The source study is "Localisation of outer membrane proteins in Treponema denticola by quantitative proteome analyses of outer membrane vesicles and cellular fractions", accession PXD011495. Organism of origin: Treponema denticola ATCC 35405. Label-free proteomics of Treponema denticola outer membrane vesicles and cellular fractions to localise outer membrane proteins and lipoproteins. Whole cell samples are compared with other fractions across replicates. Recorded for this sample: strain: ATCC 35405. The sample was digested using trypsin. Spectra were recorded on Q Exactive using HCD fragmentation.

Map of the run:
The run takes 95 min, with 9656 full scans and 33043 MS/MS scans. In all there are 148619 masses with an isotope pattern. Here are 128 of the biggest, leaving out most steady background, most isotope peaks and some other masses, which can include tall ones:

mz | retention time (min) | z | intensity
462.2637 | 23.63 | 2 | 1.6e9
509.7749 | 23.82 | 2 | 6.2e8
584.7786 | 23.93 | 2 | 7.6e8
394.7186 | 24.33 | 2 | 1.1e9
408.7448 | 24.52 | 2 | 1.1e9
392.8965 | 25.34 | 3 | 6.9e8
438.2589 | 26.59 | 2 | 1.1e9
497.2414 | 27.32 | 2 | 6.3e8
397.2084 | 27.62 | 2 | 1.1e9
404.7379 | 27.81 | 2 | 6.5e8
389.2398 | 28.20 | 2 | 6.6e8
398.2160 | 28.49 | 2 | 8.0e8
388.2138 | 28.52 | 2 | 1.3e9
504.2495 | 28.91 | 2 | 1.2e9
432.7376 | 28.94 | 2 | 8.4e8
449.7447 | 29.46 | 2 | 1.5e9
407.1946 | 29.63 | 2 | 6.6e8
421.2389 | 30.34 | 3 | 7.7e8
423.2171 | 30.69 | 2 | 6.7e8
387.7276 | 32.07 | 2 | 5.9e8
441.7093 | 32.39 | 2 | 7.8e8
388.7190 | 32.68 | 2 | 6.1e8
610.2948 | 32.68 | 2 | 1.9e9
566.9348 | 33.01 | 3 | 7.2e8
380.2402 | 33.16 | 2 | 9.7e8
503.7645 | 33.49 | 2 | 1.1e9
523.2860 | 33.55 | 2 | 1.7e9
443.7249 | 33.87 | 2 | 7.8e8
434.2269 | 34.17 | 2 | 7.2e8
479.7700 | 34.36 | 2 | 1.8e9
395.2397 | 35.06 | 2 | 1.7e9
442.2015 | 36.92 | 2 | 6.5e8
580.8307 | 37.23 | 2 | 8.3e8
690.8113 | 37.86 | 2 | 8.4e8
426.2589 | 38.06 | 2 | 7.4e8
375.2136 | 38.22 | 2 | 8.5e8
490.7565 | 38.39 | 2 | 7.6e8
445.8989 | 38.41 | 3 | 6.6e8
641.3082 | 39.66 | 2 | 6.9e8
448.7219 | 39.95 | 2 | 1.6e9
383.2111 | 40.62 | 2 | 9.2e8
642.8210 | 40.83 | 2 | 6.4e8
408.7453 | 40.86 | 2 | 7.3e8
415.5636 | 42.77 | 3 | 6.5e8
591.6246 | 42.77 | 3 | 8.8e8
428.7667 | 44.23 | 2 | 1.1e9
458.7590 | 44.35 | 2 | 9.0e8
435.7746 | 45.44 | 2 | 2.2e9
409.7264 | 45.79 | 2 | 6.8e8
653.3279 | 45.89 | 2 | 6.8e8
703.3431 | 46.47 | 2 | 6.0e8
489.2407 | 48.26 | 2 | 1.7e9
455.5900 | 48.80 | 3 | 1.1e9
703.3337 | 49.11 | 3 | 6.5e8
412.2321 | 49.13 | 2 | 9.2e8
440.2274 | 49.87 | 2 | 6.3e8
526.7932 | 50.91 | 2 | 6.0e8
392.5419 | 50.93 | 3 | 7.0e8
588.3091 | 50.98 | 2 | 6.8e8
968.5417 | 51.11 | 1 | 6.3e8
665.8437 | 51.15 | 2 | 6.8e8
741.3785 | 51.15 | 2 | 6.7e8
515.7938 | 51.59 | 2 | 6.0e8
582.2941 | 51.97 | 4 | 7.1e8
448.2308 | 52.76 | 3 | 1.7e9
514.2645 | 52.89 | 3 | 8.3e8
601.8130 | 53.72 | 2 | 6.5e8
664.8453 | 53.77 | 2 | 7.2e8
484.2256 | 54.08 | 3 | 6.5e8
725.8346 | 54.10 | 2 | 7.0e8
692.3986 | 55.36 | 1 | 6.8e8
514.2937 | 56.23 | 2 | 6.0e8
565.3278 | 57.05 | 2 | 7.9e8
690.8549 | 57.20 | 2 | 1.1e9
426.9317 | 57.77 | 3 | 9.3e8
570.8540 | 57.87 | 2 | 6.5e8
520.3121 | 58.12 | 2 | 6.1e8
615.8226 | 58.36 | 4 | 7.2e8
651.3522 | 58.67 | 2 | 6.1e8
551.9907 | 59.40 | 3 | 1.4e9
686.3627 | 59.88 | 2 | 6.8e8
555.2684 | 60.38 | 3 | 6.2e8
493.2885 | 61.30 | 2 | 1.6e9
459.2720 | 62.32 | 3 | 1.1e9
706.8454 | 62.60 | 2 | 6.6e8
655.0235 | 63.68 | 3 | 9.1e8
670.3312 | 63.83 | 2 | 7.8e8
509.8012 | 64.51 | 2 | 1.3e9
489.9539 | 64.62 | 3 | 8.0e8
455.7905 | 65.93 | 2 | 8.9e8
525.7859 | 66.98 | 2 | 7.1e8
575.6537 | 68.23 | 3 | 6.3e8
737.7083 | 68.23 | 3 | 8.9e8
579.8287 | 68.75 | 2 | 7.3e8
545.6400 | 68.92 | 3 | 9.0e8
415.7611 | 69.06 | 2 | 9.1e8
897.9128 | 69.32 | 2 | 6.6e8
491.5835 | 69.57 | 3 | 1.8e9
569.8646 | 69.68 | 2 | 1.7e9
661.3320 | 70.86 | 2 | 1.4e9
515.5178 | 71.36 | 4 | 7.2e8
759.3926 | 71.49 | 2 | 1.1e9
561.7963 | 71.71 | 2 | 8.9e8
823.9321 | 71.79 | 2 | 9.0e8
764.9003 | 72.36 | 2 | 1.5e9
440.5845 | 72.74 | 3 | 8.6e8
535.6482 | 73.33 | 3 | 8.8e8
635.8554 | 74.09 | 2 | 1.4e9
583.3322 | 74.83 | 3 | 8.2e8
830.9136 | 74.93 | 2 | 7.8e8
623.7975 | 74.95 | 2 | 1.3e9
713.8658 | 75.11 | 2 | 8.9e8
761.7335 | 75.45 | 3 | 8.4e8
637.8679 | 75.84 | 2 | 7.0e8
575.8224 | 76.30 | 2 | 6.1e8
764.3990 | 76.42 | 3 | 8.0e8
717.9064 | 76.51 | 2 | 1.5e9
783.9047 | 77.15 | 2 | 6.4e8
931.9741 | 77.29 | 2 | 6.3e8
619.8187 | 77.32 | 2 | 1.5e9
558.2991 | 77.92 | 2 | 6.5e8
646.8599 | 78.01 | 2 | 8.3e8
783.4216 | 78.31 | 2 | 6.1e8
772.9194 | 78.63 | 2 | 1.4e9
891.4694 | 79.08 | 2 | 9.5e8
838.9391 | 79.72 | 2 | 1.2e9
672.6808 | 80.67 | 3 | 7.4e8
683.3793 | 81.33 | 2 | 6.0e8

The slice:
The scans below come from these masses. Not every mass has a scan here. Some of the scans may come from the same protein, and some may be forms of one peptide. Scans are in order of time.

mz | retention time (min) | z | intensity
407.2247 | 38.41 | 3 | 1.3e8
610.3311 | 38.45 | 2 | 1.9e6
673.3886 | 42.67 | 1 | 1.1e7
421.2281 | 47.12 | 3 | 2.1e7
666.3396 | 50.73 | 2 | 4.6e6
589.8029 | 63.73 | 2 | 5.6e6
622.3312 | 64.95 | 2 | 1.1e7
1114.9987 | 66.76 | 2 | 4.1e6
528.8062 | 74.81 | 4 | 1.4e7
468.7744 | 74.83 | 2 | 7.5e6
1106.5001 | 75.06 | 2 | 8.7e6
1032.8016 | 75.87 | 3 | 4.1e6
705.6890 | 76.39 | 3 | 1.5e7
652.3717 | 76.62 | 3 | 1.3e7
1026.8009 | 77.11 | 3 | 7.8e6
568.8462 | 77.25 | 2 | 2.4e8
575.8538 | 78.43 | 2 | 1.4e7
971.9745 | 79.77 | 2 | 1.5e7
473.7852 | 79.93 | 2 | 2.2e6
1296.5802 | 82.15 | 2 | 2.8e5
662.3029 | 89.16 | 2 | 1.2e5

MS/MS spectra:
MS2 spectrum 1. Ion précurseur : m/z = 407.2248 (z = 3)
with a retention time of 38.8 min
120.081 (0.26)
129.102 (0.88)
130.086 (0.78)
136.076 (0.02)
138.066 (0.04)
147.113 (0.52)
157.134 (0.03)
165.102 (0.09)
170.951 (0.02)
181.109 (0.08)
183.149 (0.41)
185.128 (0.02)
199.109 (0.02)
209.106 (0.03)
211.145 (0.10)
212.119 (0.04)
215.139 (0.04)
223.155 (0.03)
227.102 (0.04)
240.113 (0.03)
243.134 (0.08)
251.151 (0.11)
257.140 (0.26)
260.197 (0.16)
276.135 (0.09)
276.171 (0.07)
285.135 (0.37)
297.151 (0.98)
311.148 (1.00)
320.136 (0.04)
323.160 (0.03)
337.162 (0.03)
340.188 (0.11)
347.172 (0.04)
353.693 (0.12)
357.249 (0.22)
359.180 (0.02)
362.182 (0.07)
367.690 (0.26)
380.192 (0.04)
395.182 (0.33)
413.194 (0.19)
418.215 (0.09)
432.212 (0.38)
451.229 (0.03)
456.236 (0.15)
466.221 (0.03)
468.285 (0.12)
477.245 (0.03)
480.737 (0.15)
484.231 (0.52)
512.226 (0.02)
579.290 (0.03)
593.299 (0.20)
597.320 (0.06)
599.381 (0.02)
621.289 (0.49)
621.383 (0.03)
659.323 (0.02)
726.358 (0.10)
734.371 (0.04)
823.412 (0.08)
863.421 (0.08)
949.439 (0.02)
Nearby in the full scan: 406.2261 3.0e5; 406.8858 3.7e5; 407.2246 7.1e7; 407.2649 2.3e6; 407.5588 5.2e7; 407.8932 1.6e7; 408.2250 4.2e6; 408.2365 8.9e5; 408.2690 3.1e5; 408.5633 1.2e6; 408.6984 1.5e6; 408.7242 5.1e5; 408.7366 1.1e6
Best hit: HFQAHLEPIK 99%
Annotation: F immonium at 120.081, y1-18 at 129.102, y1-17 at 130.086, y1 at 147.113, internal PI-28 at 183.149, internal EP-28 at 199.109, internal PI at 211.145, internal LE-28 at 215.139, internal HL-28 at 223.155, internal EP at 227.102, internal LE at 243.134, internal HL at 251.151, a2 at 257.140, y2 at 260.197, internal FQ at 276.135, b2 at 285.135, b5^2 at 311.148, internal QAH at 337.162, internal LEP at 340.188, internal FQA at 347.172, y3 at 357.249, b6-17^2 at 359.180, internal HLE-18 at 362.182, b6^2 at 367.690, internal HLE at 380.192, b3-18 at 395.182, b3 at 413.194, b7^2 at 432.212, internal AHLE at 451.229, a4 at 456.236, b4-18 at 466.221, y4-18 at 468.285, internal HLEP at 477.245, b8^2 at 480.737, b4 at 484.231, a5 at 593.299, y5 at 599.381, b5 at 621.289, b6 at 734.371, b7 at 863.421

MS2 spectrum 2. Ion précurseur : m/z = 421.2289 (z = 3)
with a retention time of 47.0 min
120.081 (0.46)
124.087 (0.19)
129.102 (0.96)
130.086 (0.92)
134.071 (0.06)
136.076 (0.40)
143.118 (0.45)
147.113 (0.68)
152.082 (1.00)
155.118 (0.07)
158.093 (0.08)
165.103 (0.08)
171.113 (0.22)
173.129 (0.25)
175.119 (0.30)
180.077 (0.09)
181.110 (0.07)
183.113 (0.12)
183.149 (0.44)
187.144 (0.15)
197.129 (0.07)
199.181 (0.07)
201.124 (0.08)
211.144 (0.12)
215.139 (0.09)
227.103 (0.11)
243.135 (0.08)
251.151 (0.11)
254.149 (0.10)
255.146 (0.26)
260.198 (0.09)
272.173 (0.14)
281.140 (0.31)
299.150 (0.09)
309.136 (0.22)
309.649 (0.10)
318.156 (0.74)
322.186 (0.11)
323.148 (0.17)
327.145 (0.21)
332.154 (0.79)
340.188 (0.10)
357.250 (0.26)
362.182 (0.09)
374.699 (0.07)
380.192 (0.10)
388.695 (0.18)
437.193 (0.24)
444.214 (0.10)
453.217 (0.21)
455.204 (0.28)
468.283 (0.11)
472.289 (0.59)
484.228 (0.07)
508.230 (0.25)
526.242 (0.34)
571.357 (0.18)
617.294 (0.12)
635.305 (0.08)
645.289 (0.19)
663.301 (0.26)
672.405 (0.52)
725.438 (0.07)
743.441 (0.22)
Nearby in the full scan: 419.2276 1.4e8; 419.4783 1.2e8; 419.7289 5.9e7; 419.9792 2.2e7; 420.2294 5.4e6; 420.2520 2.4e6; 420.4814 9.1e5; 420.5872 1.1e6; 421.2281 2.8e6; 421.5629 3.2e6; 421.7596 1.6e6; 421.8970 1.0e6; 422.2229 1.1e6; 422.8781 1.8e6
Compared with scan 1, this peptide measures about 42.01 Da heavier. Shared peaks include scan 1's y1, y2 and y3. Shifted by that mass, divided by the ion's charge: that scan's b2 to 327.145, b3 to 455.204, b4 to 526.242, b5 to 663.301, b5^2 to 332.154.
Best hit: [Acetyl]-HFQAHLEPIK 85% / something unlisted 15%
Annotation: F immonium at 120.081, y1-18 at 129.102, y1-17 at 130.086, y1 at 147.113, a1 at 152.082, b1 at 180.077, internal PI-28 at 183.149, internal PI at 211.144, internal LE-28 at 215.139, internal EP at 227.103, internal LE at 243.135, internal HL at 251.151, y2 at 260.198, a2 at 299.150, b2-18 at 309.136, internal AHL at 322.186, b5-18^2 at 323.148, b2 at 327.145, b5^2 at 332.154, internal LEP at 340.188, y3 at 357.250, internal HLE-18 at 362.182, internal HLE at 380.192, b6^2 at 388.695, b3-18 at 437.193, b7-18^2 at 444.214, b7^2 at 453.217, b3 at 455.204, y4-18 at 468.283, internal FQAH at 484.228, b4-18 at 508.230, b4 at 526.242, a5 at 635.305, b5-18 at 645.289, b5 at 663.301

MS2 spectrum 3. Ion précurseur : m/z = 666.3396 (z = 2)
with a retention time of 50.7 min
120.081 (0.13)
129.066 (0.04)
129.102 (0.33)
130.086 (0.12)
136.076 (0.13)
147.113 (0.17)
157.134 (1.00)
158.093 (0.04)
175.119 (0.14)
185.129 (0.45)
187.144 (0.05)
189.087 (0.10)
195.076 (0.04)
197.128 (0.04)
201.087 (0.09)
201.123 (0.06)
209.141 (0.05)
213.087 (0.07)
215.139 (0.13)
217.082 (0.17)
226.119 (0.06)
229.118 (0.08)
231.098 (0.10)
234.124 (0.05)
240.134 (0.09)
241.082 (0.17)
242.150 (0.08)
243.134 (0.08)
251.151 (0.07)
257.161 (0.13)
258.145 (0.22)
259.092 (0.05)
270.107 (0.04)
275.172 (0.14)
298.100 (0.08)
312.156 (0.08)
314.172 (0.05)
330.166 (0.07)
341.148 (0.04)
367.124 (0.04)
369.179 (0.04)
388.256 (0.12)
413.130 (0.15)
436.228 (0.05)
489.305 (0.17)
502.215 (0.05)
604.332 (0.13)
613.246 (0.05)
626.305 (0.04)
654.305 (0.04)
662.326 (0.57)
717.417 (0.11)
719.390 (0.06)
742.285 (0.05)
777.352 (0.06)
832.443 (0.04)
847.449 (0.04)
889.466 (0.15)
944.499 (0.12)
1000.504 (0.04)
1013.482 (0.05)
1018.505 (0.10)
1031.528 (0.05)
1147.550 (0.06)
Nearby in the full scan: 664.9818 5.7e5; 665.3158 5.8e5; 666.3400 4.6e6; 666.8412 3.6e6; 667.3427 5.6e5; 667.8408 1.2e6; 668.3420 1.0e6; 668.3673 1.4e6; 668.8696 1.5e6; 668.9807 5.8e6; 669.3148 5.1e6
Best hit: ALEEGDLDTLQK 99%
Annotation: y1-18 at 129.102, y1-17 at 130.086, y1 at 147.113, a2 at 157.134, b2 at 185.129, internal TL-28 at 187.144, internal DT-28 at 189.087, internal TL-18 at 197.128, internal TL at 215.139, internal DT at 217.082, internal EE-28 at 231.098, internal EE-18 at 241.082, internal LQ at 242.150, internal LE at 243.134, y2-18 at 257.161, y2-17 at 258.145, internal EE at 259.092, y2 at 275.172, internal LDT-18 at 312.156, b3 at 314.172, internal LDT at 330.166, y3 at 388.256, y8-18^2 at 436.228, y4 at 489.305, y5 at 604.332, y6 at 717.417, y7 at 832.443, y8 at 889.466, y9-18 at 1000.504, y9 at 1018.505, y10 at 1147.550
Likely co-fragmented peptide: VEASPQSLC[Carbamidomethyl]ALR (2+), giving y1 at 175.119, b2 at 229.118, y6 at 719.390, y7 at 847.449, y8 at 944.499, y9 at 1031.528

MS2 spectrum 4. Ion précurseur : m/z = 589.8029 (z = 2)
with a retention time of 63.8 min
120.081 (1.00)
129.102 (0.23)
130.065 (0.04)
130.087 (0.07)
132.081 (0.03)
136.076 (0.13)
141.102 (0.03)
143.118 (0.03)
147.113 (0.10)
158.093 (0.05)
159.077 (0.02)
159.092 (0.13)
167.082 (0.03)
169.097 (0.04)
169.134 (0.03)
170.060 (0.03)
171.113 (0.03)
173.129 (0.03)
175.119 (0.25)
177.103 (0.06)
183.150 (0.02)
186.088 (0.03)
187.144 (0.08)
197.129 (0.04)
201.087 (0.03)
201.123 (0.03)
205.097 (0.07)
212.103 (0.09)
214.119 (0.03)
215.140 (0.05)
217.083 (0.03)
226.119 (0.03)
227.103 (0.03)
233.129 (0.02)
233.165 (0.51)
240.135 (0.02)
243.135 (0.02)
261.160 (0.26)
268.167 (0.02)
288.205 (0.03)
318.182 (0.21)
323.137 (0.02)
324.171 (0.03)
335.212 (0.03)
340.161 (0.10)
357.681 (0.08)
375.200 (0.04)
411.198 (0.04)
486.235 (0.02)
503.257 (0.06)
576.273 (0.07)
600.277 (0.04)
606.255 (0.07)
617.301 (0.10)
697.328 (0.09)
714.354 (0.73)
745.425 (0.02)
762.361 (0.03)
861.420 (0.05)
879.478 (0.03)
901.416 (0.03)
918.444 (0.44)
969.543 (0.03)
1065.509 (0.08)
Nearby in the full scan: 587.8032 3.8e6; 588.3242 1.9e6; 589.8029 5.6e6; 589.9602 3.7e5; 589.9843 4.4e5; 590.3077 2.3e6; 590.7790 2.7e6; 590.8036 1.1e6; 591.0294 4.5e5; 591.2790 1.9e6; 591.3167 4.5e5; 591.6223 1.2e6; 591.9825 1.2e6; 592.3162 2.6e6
Best hit: LFGFPNQAER 99%
Annotation: F immonium at 120.081, y1-17 at 158.093, y1 at 175.119, internal FG-28 at 177.103, internal AE at 201.087, internal FG at 205.097, internal PN at 212.103, a2 at 233.165, b2 at 261.160, b3 at 318.182, internal PNQ at 340.161, y6^2 at 357.681, y3 at 375.200, internal PNQA at 411.198, y4-17 at 486.235, y4 at 503.257, y5-17 at 600.277, y5 at 617.301, y6-17 at 697.328, y6 at 714.354, y7 at 861.420, y8-17 at 901.416, y8 at 918.444, y9 at 1065.509

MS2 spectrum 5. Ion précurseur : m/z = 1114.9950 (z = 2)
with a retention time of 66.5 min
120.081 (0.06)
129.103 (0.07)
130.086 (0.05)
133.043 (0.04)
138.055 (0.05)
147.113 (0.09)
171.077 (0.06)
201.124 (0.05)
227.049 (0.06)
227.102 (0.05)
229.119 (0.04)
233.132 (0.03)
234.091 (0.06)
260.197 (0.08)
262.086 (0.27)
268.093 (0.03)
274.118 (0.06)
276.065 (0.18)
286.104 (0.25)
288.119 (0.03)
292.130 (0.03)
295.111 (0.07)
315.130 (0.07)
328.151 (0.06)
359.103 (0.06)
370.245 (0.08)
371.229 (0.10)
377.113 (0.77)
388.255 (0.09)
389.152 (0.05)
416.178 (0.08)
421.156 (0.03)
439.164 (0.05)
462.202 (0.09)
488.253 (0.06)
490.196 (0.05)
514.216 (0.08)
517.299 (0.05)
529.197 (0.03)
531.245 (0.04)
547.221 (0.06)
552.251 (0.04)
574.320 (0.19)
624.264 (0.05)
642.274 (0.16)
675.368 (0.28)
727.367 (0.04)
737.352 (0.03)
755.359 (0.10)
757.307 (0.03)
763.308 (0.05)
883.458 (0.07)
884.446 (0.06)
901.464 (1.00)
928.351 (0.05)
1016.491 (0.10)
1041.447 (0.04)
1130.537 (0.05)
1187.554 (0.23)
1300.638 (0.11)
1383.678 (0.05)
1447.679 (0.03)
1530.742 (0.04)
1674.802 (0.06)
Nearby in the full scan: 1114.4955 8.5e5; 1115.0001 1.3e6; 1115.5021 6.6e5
Best hit: TC[Carbamidomethyl]DIGSFM[Oxidation]LGNDPETGEQIK at M+1 99%
Annotation: F immonium at 120.081, y1-18 at 129.103, y1-17 at 130.086, C(cam) immonium at 133.043, y1 at 147.113, internal DI-28 at 201.124, internal PE at 227.102, internal DI at 229.119, a2 at 234.091, y2 at 260.197, b2 at 262.086, internal GSF-18 at 274.118, internal C[Carbamidomethyl]D at 276.065, internal ETG at 288.119, internal GSF at 292.130, internal FM[Oxidation] at 295.111, internal GEQ at 315.130, internal PET at 328.151, b3-18 at 359.103, y3-18 at 370.245, y3-17 at 371.229, b3 at 377.113, y3 at 388.255, internal C[Carbamidomethyl]DI at 389.152, internal TGEQ at 416.178, internal GSFM[Oxidation] at 439.164, a4 at 462.202, b4 at 490.196, internal PETGE at 514.216, y4 at 517.299, b5 at 547.221, y5 at 574.320, internal PETGEQ at 642.274, y6 at 675.368, b7-18 at 763.308, y8-18 at 883.458, y8 at 901.464, b8 at 928.351, y9 at 1016.491, b9 at 1041.447, y10 at 1130.537, y11 at 1187.554, y12 at 1300.638, y13-64 at 1383.678, y13 at 1447.679, y14-64 at 1530.742, y16-64 at 1674.802

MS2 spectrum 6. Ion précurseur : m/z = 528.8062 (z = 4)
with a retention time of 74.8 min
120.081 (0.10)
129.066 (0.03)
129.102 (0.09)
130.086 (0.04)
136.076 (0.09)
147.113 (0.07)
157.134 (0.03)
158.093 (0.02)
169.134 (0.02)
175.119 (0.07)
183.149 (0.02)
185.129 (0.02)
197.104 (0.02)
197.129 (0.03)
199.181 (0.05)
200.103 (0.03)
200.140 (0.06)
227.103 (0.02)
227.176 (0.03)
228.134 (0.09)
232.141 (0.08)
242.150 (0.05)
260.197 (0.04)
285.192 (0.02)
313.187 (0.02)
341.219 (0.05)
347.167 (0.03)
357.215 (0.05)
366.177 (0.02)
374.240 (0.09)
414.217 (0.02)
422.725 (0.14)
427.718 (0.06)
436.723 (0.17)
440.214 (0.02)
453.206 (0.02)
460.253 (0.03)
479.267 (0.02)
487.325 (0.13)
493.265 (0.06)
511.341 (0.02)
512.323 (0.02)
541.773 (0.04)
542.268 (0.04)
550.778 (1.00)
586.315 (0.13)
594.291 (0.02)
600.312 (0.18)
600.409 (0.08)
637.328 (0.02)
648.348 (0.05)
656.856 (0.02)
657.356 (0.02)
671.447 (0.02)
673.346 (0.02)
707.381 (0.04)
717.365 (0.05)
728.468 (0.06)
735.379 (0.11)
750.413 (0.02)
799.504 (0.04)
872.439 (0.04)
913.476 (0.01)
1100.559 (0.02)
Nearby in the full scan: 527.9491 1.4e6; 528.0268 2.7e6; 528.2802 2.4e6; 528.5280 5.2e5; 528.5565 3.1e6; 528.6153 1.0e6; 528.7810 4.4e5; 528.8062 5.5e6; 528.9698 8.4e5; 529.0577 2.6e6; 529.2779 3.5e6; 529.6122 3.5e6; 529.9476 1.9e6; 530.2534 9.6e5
Best hit: RVYTQSHLDVIAGALINIK at M+1 99%
Annotation: b2-17^2 at 120.081, internal AG at 129.066, y1-18 at 129.102, y1-17 at 130.086, Y immonium at 136.076, y1 at 147.113, internal IA-28 at 157.134, internal IA at 185.129, internal LI-28 at 199.181, internal AGA at 200.103, internal IN-28 at 200.140, internal LI at 227.176, internal IN at 228.134, internal IAG at 242.150, y2 at 260.197, internal IAGA at 313.187, internal LIN at 341.219, y3-17 at 357.215, internal HLD at 366.177, y3 at 374.240, b7-18^2 at 427.718, b7^2 at 436.723, y4 at 487.325, b8^2 at 493.265, b9-18^2 at 541.773, b9-17^2 at 542.268, b9^2 at 550.778, b10^2 at 600.312, y5 at 600.409, b5 at 648.348, b11^2 at 656.856, b11^2+i at 657.356, y6 at 671.447, a6 at 707.381, b6-18 at 717.365, y7 at 728.468, b6 at 735.379, y8 at 799.504, b7 at 872.439, b9 at 1100.559

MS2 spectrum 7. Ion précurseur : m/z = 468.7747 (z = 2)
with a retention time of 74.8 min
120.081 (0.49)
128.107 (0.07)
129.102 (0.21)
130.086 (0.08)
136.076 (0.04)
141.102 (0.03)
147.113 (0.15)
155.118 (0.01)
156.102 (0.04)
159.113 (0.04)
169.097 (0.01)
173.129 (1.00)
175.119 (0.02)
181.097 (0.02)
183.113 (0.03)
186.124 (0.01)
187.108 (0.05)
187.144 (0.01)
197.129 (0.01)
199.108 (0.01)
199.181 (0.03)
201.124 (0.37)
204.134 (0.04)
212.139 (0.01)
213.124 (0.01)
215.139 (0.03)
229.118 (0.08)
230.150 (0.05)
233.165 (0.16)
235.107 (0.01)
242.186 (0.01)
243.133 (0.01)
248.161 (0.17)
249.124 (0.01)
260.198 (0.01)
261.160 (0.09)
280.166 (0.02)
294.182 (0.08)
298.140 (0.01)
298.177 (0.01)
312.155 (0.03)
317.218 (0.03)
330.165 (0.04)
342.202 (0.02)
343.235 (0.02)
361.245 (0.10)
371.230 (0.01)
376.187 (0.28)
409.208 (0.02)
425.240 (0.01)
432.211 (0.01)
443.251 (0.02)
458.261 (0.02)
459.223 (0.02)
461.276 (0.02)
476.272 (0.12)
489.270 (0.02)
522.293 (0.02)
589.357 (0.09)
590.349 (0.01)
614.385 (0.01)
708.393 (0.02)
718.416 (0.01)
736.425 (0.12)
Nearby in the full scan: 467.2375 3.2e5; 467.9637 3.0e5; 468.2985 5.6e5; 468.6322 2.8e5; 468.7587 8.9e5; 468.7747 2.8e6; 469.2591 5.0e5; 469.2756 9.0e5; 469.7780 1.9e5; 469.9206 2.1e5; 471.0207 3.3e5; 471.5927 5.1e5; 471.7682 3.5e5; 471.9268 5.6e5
Best hit: SLFLDLTK 99%
Annotation: F immonium at 120.081, y1-18 at 129.102, y1-17 at 130.086, y1 at 147.113, a2 at 173.129, b2-18 at 183.113, internal LT-28 at 187.144, internal LT-18 at 197.129, b2 at 201.124, internal LT at 215.139, internal LD at 229.118, y2-18 at 230.150, internal LF-28 at 233.165, y2 at 248.161, internal LF at 261.160, internal DLT-18 at 312.155, internal DLT at 330.165, internal LDL at 342.202, y3-18 at 343.235, y3 at 361.245, internal FLD at 376.187, internal LDLT at 443.251, y4-18 at 458.261, b4 at 461.276, y4 at 476.272, internal LFLD at 489.270, y5 at 589.357, y6-18 at 718.416, y6 at 736.425

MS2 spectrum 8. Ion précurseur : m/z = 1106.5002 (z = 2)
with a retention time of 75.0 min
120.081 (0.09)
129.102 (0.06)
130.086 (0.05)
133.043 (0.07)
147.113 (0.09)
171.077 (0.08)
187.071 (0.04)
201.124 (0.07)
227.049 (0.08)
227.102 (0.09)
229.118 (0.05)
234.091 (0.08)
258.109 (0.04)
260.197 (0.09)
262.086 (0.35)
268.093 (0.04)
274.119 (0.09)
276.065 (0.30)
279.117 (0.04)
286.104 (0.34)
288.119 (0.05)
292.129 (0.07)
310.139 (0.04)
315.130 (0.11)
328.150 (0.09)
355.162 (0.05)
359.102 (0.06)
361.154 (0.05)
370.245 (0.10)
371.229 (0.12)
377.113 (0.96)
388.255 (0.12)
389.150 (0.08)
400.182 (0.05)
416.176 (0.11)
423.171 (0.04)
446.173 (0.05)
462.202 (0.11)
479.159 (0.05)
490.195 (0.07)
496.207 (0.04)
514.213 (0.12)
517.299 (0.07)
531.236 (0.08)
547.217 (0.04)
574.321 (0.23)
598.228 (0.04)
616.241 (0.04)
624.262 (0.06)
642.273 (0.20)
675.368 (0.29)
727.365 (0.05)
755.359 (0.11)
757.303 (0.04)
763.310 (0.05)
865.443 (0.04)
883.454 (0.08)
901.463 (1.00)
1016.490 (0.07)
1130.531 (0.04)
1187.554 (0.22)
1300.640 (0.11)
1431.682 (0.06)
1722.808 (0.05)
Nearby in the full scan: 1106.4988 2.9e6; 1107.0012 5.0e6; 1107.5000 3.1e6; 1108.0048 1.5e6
Best hit: TC[Carbamidomethyl]DIGSFMLGNDPETGEQIK 99%
Annotation: F immonium at 120.081, y1-18 at 129.102, y1-17 at 130.086, C(cam) immonium at 133.043, y1 at 147.113, internal GE at 187.071, internal DI-28 at 201.124, internal PE at 227.102, internal DI at 229.118, a2 at 234.091, internal EQ at 258.109, y2 at 260.197, b2 at 262.086, internal GSF-18 at 274.119, internal C[Carbamidomethyl]D at 276.065, internal FM at 279.117, internal ETG at 288.119, internal GSF at 292.129, internal PET-18 at 310.139, internal GEQ at 315.130, internal PET at 328.150, b3-18 at 359.102, y3-18 at 370.245, y3-17 at 371.229, b3 at 377.113, y3 at 388.255, internal C[Carbamidomethyl]DI at 389.150, internal LGND at 400.182, internal TGEQ at 416.176, internal GSFM at 423.171, internal C[Carbamidomethyl]DIG at 446.173, a4 at 462.202, b4 at 490.195, internal PETGE at 514.213, y4 at 517.299, b5 at 547.217, y5 at 574.321, b6-18 at 616.241, internal PETGEQ at 642.273, y6 at 675.368, b7-18 at 763.310, y8-18 at 883.454, y8 at 901.463, y9 at 1016.490, y10 at 1130.531, y11 at 1187.554, y12 at 1300.640, y13 at 1431.682, y16 at 1722.808

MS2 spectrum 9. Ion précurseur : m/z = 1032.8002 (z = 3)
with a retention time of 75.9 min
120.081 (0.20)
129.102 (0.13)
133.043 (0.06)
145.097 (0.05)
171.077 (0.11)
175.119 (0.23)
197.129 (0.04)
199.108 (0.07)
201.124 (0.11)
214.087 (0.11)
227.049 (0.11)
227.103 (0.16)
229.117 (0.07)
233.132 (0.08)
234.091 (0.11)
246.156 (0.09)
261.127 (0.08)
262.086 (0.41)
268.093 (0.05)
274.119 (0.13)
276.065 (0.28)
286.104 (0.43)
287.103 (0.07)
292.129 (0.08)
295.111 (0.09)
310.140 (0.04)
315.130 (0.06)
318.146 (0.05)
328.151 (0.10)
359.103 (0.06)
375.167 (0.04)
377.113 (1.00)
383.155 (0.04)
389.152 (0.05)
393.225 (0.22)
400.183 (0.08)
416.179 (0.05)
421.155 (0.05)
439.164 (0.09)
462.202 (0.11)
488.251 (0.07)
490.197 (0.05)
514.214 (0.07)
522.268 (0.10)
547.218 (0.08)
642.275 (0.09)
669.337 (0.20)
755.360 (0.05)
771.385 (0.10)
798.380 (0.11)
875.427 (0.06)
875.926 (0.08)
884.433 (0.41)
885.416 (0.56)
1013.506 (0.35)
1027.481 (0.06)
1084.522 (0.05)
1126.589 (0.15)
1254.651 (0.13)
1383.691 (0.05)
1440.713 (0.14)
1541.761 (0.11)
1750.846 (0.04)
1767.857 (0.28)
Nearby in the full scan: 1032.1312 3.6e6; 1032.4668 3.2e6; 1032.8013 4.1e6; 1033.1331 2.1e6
Best hit: TC[Carbamidomethyl]DIGSFM[Oxidation]LGNDPETGEQIKSEFEFAR at M+2 98%
Annotation: F immonium at 120.081, C(cam) immonium at 133.043, y1 at 175.119, internal PE-28 at 199.108, internal DI-28 at 201.124, internal PE at 227.103, internal DI at 229.117, internal M[Oxidation]L-28 at 233.132, a2 at 234.091, y2 at 246.156, internal M[Oxidation]L at 261.127, b2 at 262.086, internal GSF-18 at 274.119, internal C[Carbamidomethyl]D at 276.065, internal GSF at 292.129, internal FM[Oxidation] at 295.111, internal PET-18 at 310.140, internal GEQ at 315.130, internal M[Oxidation]LG at 318.146, internal PET at 328.151, b3-18 at 359.103, b3 at 377.113, internal C[Carbamidomethyl]DI at 389.152, y3 at 393.225, internal LGND at 400.183, internal TGEQ at 416.179, internal GSFM[Oxidation] at 439.164, a4 at 462.202, b4 at 490.197, internal PETGE at 514.214, y4 at 522.268, b5 at 547.218, internal PETGEQ at 642.275, y5 at 669.337, y13^2 at 771.385, y6 at 798.380, y15-18^2 at 875.427, y15-17^2 at 875.926, y15^2 at 884.433, y7 at 885.416, y8 at 1013.506, y18^2 at 1027.481, y9 at 1126.589, y10 at 1254.651, y11 at 1383.691, y12 at 1440.713, y13 at 1541.761, y15-17 at 1750.846, y15 at 1767.857

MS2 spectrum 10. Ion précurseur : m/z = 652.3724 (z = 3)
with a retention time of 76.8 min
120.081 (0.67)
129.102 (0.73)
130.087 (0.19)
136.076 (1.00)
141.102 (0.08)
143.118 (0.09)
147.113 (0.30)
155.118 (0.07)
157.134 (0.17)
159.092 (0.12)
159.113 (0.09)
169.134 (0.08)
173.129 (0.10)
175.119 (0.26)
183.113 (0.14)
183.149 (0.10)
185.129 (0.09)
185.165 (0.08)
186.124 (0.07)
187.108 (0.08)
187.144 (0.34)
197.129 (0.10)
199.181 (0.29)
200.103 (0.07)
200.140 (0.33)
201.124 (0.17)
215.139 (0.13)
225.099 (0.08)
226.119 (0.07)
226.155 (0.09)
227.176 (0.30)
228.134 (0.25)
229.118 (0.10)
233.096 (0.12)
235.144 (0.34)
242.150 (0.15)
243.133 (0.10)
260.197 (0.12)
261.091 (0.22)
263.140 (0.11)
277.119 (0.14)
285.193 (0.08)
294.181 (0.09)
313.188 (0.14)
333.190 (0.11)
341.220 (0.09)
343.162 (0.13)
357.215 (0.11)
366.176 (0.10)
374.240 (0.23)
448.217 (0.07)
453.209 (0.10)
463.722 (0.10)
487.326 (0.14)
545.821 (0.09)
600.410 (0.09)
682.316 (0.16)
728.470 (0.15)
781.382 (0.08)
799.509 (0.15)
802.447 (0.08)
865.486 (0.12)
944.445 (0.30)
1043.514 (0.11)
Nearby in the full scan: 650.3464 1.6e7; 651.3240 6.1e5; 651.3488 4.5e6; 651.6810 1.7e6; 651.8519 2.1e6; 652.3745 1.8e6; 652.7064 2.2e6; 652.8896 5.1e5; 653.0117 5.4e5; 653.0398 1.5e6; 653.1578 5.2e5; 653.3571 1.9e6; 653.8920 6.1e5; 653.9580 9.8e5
Best hit: VYTQSHLDVIAGALINIK 99%
Annotation: y1-18 at 129.102, y1-17 at 130.087, Y immonium at 136.076, y1 at 147.113, internal AGA at 200.103, a2 at 235.144, internal IAG at 242.150, y2 at 260.197, b2 at 263.140, internal IAGA at 313.188, internal LIN at 341.220, y3-17 at 357.215, internal HLD at 366.176, y3 at 374.240, internal SHLD at 453.209, b8-18^2 at 463.722, y4 at 487.326, y5 at 600.410, y7 at 728.470, y8 at 799.509, b8 at 944.445, b9 at 1043.514

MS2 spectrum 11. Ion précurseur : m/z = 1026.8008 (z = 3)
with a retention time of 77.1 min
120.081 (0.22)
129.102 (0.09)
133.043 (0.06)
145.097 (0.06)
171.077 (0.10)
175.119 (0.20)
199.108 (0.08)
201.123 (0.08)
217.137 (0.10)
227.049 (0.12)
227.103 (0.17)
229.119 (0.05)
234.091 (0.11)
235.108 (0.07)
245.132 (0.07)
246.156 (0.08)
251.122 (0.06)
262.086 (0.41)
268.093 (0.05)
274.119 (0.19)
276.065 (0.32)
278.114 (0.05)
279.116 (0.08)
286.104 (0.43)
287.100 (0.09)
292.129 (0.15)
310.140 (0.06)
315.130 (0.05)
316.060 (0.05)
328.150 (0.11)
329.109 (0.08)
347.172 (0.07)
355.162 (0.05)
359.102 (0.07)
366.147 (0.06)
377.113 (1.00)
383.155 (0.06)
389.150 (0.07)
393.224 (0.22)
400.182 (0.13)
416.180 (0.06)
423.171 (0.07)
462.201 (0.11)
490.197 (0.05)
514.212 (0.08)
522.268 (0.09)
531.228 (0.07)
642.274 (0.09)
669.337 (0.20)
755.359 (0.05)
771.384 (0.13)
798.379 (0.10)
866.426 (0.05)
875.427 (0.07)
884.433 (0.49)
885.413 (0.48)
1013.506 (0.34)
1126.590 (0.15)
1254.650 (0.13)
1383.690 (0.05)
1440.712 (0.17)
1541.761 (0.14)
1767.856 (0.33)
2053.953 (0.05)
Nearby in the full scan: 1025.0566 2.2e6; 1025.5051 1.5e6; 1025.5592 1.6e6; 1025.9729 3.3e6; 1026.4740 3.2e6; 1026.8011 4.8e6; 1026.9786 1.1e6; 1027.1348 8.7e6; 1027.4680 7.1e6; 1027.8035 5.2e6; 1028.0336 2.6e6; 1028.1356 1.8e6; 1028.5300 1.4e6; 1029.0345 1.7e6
Against scan 8, the neutral mass is about 866.39 Da heavier. The peaks in common include that scan's b2, b3 and b4. Moved by the same mass: that scan's y1 to 1013.506 (y8 here), y2 to 1126.590 (y9 here), y3 to 1254.650 (y10 here), y4 to 1383.690 (y11 here), y5 to 1440.712 (y12 here).
Best hit: TC[Carbamidomethyl]DIGSFMLGNDPETGEQIKSEFEFAR 99%
Annotation: F immonium at 120.081, C(cam) immonium at 133.043, y1 at 175.119, internal PE-28 at 199.108, internal DI-28 at 201.123, internal ML-28 at 217.137, internal PE at 227.103, internal DI at 229.119, a2 at 234.091, internal SF at 235.108, internal ML at 245.132, y2 at 246.156, internal FM-28 at 251.122, b2 at 262.086, internal GSF-18 at 274.119, internal C[Carbamidomethyl]D at 276.065, internal FM at 279.116, internal GND at 287.100, internal GSF at 292.129, internal PET-18 at 310.140, internal GEQ at 315.130, internal PET at 328.150, b3-18 at 359.102, internal SFM at 366.147, b3 at 377.113, internal C[Carbamidomethyl]DI at 389.150, y3 at 393.224, internal LGND at 400.182, internal TGEQ at 416.180, internal GSFM at 423.171, a4 at 462.201, b4 at 490.197, internal PETGE at 514.212, y4 at 522.268, internal PETGEQ at 642.274, y5 at 669.337, y13^2 at 771.384, y6 at 798.379, y15-18^2 at 875.427, y15^2 at 884.433, y7 at 885.413, y8 at 1013.506, y9 at 1126.590, y10 at 1254.650, y11 at 1383.690, y12 at 1440.712, y13 at 1541.761, y15 at 1767.856, y18 at 2053.953

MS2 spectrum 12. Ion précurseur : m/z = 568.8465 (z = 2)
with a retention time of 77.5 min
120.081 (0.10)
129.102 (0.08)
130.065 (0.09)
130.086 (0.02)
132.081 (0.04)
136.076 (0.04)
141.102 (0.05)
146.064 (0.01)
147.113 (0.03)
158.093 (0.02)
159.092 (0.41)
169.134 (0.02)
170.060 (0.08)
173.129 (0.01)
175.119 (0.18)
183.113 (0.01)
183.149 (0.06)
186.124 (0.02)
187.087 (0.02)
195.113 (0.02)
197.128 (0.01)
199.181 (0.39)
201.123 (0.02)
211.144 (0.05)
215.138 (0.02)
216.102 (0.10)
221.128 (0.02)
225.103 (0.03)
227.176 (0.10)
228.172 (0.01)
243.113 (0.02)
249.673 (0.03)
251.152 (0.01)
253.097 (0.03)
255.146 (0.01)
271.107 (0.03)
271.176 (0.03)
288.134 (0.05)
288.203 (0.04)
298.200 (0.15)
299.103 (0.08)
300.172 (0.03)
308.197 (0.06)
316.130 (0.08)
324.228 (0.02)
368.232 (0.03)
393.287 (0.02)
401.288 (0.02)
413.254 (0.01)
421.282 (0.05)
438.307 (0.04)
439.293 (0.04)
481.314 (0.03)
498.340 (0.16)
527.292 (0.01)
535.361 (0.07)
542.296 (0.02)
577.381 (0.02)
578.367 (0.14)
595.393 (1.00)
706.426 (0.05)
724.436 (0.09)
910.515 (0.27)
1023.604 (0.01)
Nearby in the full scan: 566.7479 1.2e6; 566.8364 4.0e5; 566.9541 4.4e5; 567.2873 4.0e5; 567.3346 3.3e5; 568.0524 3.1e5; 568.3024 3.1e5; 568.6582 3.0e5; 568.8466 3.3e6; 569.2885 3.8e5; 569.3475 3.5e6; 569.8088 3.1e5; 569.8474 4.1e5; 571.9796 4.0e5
Best hit: IIWEPPILR 99%
Annotation: y1-17 at 158.093, W immonium at 159.092, y1 at 175.119, internal PI-28 at 183.149, internal PP at 195.113, a2 at 199.181, internal PI at 211.144, b2 at 227.176, y4^2 at 249.673, y2-17 at 271.176, internal WE-28 at 288.134, y2 at 288.203, y5^2 at 298.200, internal IW at 300.172, internal PPI at 308.197, internal WE at 316.130, internal PIL at 324.228, y3 at 401.288, b3 at 413.254, internal PPIL at 421.282, y4-17 at 481.314, y4 at 498.340, b4 at 542.296, y5-17 at 578.367, y5 at 595.393, y6-18 at 706.426, y6 at 724.436, y7 at 910.515, y8 at 1023.604

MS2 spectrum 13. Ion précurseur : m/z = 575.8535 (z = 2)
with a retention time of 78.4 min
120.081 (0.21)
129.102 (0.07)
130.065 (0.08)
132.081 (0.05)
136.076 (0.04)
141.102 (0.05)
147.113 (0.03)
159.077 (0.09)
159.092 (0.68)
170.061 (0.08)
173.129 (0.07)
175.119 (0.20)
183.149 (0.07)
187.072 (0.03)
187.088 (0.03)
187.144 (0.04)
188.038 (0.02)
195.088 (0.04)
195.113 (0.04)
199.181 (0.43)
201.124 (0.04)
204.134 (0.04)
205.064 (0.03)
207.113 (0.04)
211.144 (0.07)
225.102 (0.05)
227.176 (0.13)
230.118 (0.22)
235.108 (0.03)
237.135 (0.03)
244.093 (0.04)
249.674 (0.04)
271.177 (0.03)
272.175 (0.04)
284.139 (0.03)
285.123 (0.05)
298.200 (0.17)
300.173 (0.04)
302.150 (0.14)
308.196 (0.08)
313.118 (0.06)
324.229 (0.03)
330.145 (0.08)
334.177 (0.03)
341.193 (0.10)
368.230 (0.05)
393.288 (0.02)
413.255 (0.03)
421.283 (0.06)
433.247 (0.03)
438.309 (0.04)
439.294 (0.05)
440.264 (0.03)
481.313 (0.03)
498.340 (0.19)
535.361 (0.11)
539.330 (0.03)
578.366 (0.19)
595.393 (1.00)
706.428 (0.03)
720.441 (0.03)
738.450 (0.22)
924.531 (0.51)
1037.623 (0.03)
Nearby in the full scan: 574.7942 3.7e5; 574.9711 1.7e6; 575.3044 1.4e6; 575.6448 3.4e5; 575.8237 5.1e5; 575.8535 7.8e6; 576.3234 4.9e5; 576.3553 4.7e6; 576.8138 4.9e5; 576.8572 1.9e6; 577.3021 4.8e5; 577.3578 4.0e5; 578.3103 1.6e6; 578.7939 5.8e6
Against scan 12, this peptide measures about 14.01 Da heavier. Recurring here: that scan's b2, b3, y1, y4, y4^2, y5 and y5^2. Shifted by that mass: that scan's y6 to 738.450, y7 to 924.531, y8 to 1037.623.
Best hit: IIWE[Methyl]PPILR 90%
Annotation: W immonium at 159.092, y1 at 175.119, internal PI-28 at 183.149, internal PP at 195.113, a2 at 199.181, internal PI at 211.144, b2 at 227.176, y4^2 at 249.674, y2-17 at 271.177, internal IW-28 at 272.175, y5^2 at 298.200, internal IW at 300.173, internal WE[Methyl]-28 at 302.150, internal PPI at 308.196, internal PIL at 324.229, internal WE[Methyl] at 330.145, b3 at 413.255, internal PPIL at 421.283, y4-17 at 481.313, y4 at 498.340, y5-17 at 578.366, y5 at 595.393, y6-18 at 720.441, y6 at 738.450, y7 at 924.531, y8 at 1037.623

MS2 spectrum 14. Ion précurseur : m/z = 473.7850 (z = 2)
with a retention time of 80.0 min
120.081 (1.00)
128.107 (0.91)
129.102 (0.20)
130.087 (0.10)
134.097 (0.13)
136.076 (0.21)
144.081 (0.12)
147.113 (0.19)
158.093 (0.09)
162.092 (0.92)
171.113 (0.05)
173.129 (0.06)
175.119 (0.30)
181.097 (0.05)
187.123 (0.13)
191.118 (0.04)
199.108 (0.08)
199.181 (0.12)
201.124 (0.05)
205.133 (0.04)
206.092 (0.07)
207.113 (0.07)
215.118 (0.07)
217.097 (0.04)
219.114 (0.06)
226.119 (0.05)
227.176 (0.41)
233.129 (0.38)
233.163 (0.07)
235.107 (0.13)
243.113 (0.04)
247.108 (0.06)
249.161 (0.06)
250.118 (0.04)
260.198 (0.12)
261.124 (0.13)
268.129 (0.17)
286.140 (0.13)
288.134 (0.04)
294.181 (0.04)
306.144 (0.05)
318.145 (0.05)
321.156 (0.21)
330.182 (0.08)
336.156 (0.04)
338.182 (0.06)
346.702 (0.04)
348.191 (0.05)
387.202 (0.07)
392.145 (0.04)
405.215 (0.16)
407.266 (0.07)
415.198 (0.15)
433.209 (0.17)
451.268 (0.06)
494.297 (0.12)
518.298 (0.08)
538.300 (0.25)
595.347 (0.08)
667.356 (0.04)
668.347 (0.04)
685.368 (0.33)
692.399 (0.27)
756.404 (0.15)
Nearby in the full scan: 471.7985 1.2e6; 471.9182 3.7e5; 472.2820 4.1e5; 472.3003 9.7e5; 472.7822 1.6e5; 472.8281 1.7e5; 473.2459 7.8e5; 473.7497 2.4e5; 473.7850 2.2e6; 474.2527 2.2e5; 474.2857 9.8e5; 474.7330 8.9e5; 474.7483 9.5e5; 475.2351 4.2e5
Best hit: unidentified

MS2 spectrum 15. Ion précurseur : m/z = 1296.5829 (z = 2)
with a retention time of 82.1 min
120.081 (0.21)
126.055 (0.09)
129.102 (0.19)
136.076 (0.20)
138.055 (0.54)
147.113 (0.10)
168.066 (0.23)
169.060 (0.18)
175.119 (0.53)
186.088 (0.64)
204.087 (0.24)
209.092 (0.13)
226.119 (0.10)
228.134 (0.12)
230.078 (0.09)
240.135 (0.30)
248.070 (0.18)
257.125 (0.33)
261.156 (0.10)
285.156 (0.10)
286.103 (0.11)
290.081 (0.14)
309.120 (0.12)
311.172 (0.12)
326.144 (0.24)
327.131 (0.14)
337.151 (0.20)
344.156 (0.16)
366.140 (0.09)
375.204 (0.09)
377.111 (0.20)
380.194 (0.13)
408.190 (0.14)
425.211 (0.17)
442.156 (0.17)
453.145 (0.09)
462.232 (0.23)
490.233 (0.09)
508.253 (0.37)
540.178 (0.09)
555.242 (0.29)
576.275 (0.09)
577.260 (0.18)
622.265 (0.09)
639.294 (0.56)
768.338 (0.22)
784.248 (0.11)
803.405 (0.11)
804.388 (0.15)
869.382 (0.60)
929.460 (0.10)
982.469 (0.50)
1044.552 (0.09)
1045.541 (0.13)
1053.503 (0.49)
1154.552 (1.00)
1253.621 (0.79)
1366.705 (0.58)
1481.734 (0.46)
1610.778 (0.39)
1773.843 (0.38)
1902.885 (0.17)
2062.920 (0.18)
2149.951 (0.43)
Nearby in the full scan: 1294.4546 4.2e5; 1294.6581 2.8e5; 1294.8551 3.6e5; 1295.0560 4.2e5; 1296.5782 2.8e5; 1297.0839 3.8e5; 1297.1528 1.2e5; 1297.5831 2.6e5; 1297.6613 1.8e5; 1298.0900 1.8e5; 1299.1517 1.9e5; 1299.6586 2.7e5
Best hit: GQASVSC[Carbamidomethyl]EYEDIVTALTEMGFER 99%
Annotation: F immonium at 120.081, Y immonium at 136.076, b2-17 at 169.060, y1 at 175.119, b2 at 186.088, internal SC[Carbamidomethyl] at 248.070, b3 at 257.125, internal C[Carbamidomethyl]E at 290.081, b4-18 at 326.144, b4-17 at 327.131, b4 at 344.156, internal SC[Carbamidomethyl]E at 377.111, b5-18 at 425.211, internal C[Carbamidomethyl]EY at 453.145, y4 at 508.253, internal SC[Carbamidomethyl]EY at 540.178, y5-17 at 622.265, y5 at 639.294, y6 at 768.338, y7 at 869.382, y8 at 982.469, y9 at 1053.503, y10 at 1154.552, y11 at 1253.621, y12 at 1366.705, y13 at 1481.734, y14 at 1610.778, y15 at 1773.843, y16 at 1902.885, y17 at 2062.920, y18 at 2149.951

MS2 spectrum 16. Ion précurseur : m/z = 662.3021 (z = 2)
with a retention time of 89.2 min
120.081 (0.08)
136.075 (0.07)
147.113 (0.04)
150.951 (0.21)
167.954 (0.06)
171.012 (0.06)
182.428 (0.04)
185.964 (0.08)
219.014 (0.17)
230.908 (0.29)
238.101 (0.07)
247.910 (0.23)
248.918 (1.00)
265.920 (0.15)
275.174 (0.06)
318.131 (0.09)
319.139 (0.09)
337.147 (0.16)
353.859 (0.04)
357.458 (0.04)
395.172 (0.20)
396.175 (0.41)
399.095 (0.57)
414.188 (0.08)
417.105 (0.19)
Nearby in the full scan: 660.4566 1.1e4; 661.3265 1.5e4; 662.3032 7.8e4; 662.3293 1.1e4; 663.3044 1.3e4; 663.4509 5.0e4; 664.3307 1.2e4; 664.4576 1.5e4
Best hit: not identified

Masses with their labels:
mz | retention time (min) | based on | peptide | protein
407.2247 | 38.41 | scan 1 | HFQAHLEPIK | tnaA
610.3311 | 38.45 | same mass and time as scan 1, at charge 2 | HFQAHLEPIK | tnaA
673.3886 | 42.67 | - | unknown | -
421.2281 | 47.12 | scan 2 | [Acetyl]-HFQAHLEPIK | tnaA
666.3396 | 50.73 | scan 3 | ALEEGDLDTLQK | ruvA
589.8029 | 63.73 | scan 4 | LFGFPNQAER | ruvA
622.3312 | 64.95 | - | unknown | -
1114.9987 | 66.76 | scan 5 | TC[Carbamidomethyl]DIGSFM[Oxidation]LGNDPETGEQIK at M+1 | tnaA
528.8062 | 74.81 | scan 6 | RVYTQSHLDVIAGALINIK at M+1 | tnaA
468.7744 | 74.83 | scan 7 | SLFLDLTK | ruvA
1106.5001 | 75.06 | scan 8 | TC[Carbamidomethyl]DIGSFMLGNDPETGEQIK | tnaA
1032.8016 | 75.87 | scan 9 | TC[Carbamidomethyl]DIGSFM[Oxidation]LGNDPETGEQIKSEFEFAR at M+2 | tnaA
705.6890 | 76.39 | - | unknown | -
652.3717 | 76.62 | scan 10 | VYTQSHLDVIAGALINIK | tnaA
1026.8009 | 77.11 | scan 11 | TC[Carbamidomethyl]DIGSFMLGNDPETGEQIKSEFEFAR | tnaA
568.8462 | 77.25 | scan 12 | IIWEPPILR | tnaA
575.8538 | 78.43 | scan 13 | IIWE[Methyl]PPILR | tnaA
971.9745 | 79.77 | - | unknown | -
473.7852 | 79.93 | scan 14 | unknown | -
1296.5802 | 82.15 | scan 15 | GQASVSC[Carbamidomethyl]EYEDIVTALTEMGFER | ruvA
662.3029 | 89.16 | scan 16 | unknown | -

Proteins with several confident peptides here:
- Scans 1, 2, 5, 6, 8, 9, 10, 11, 12 and 13: 6 peptides of Tryptophanase (tnaA, Q73R41). These scans cover residues 380-406, 412-430 and 441-459 of its 459 residues.
- Scans 3, 4, 7 and 15: 4 peptides of Holliday junction branch migration complex subunit RuvA (ruvA, Q73LJ9). These scans cover residues 60-77, 101-112 and 142-164 of its 201 residues.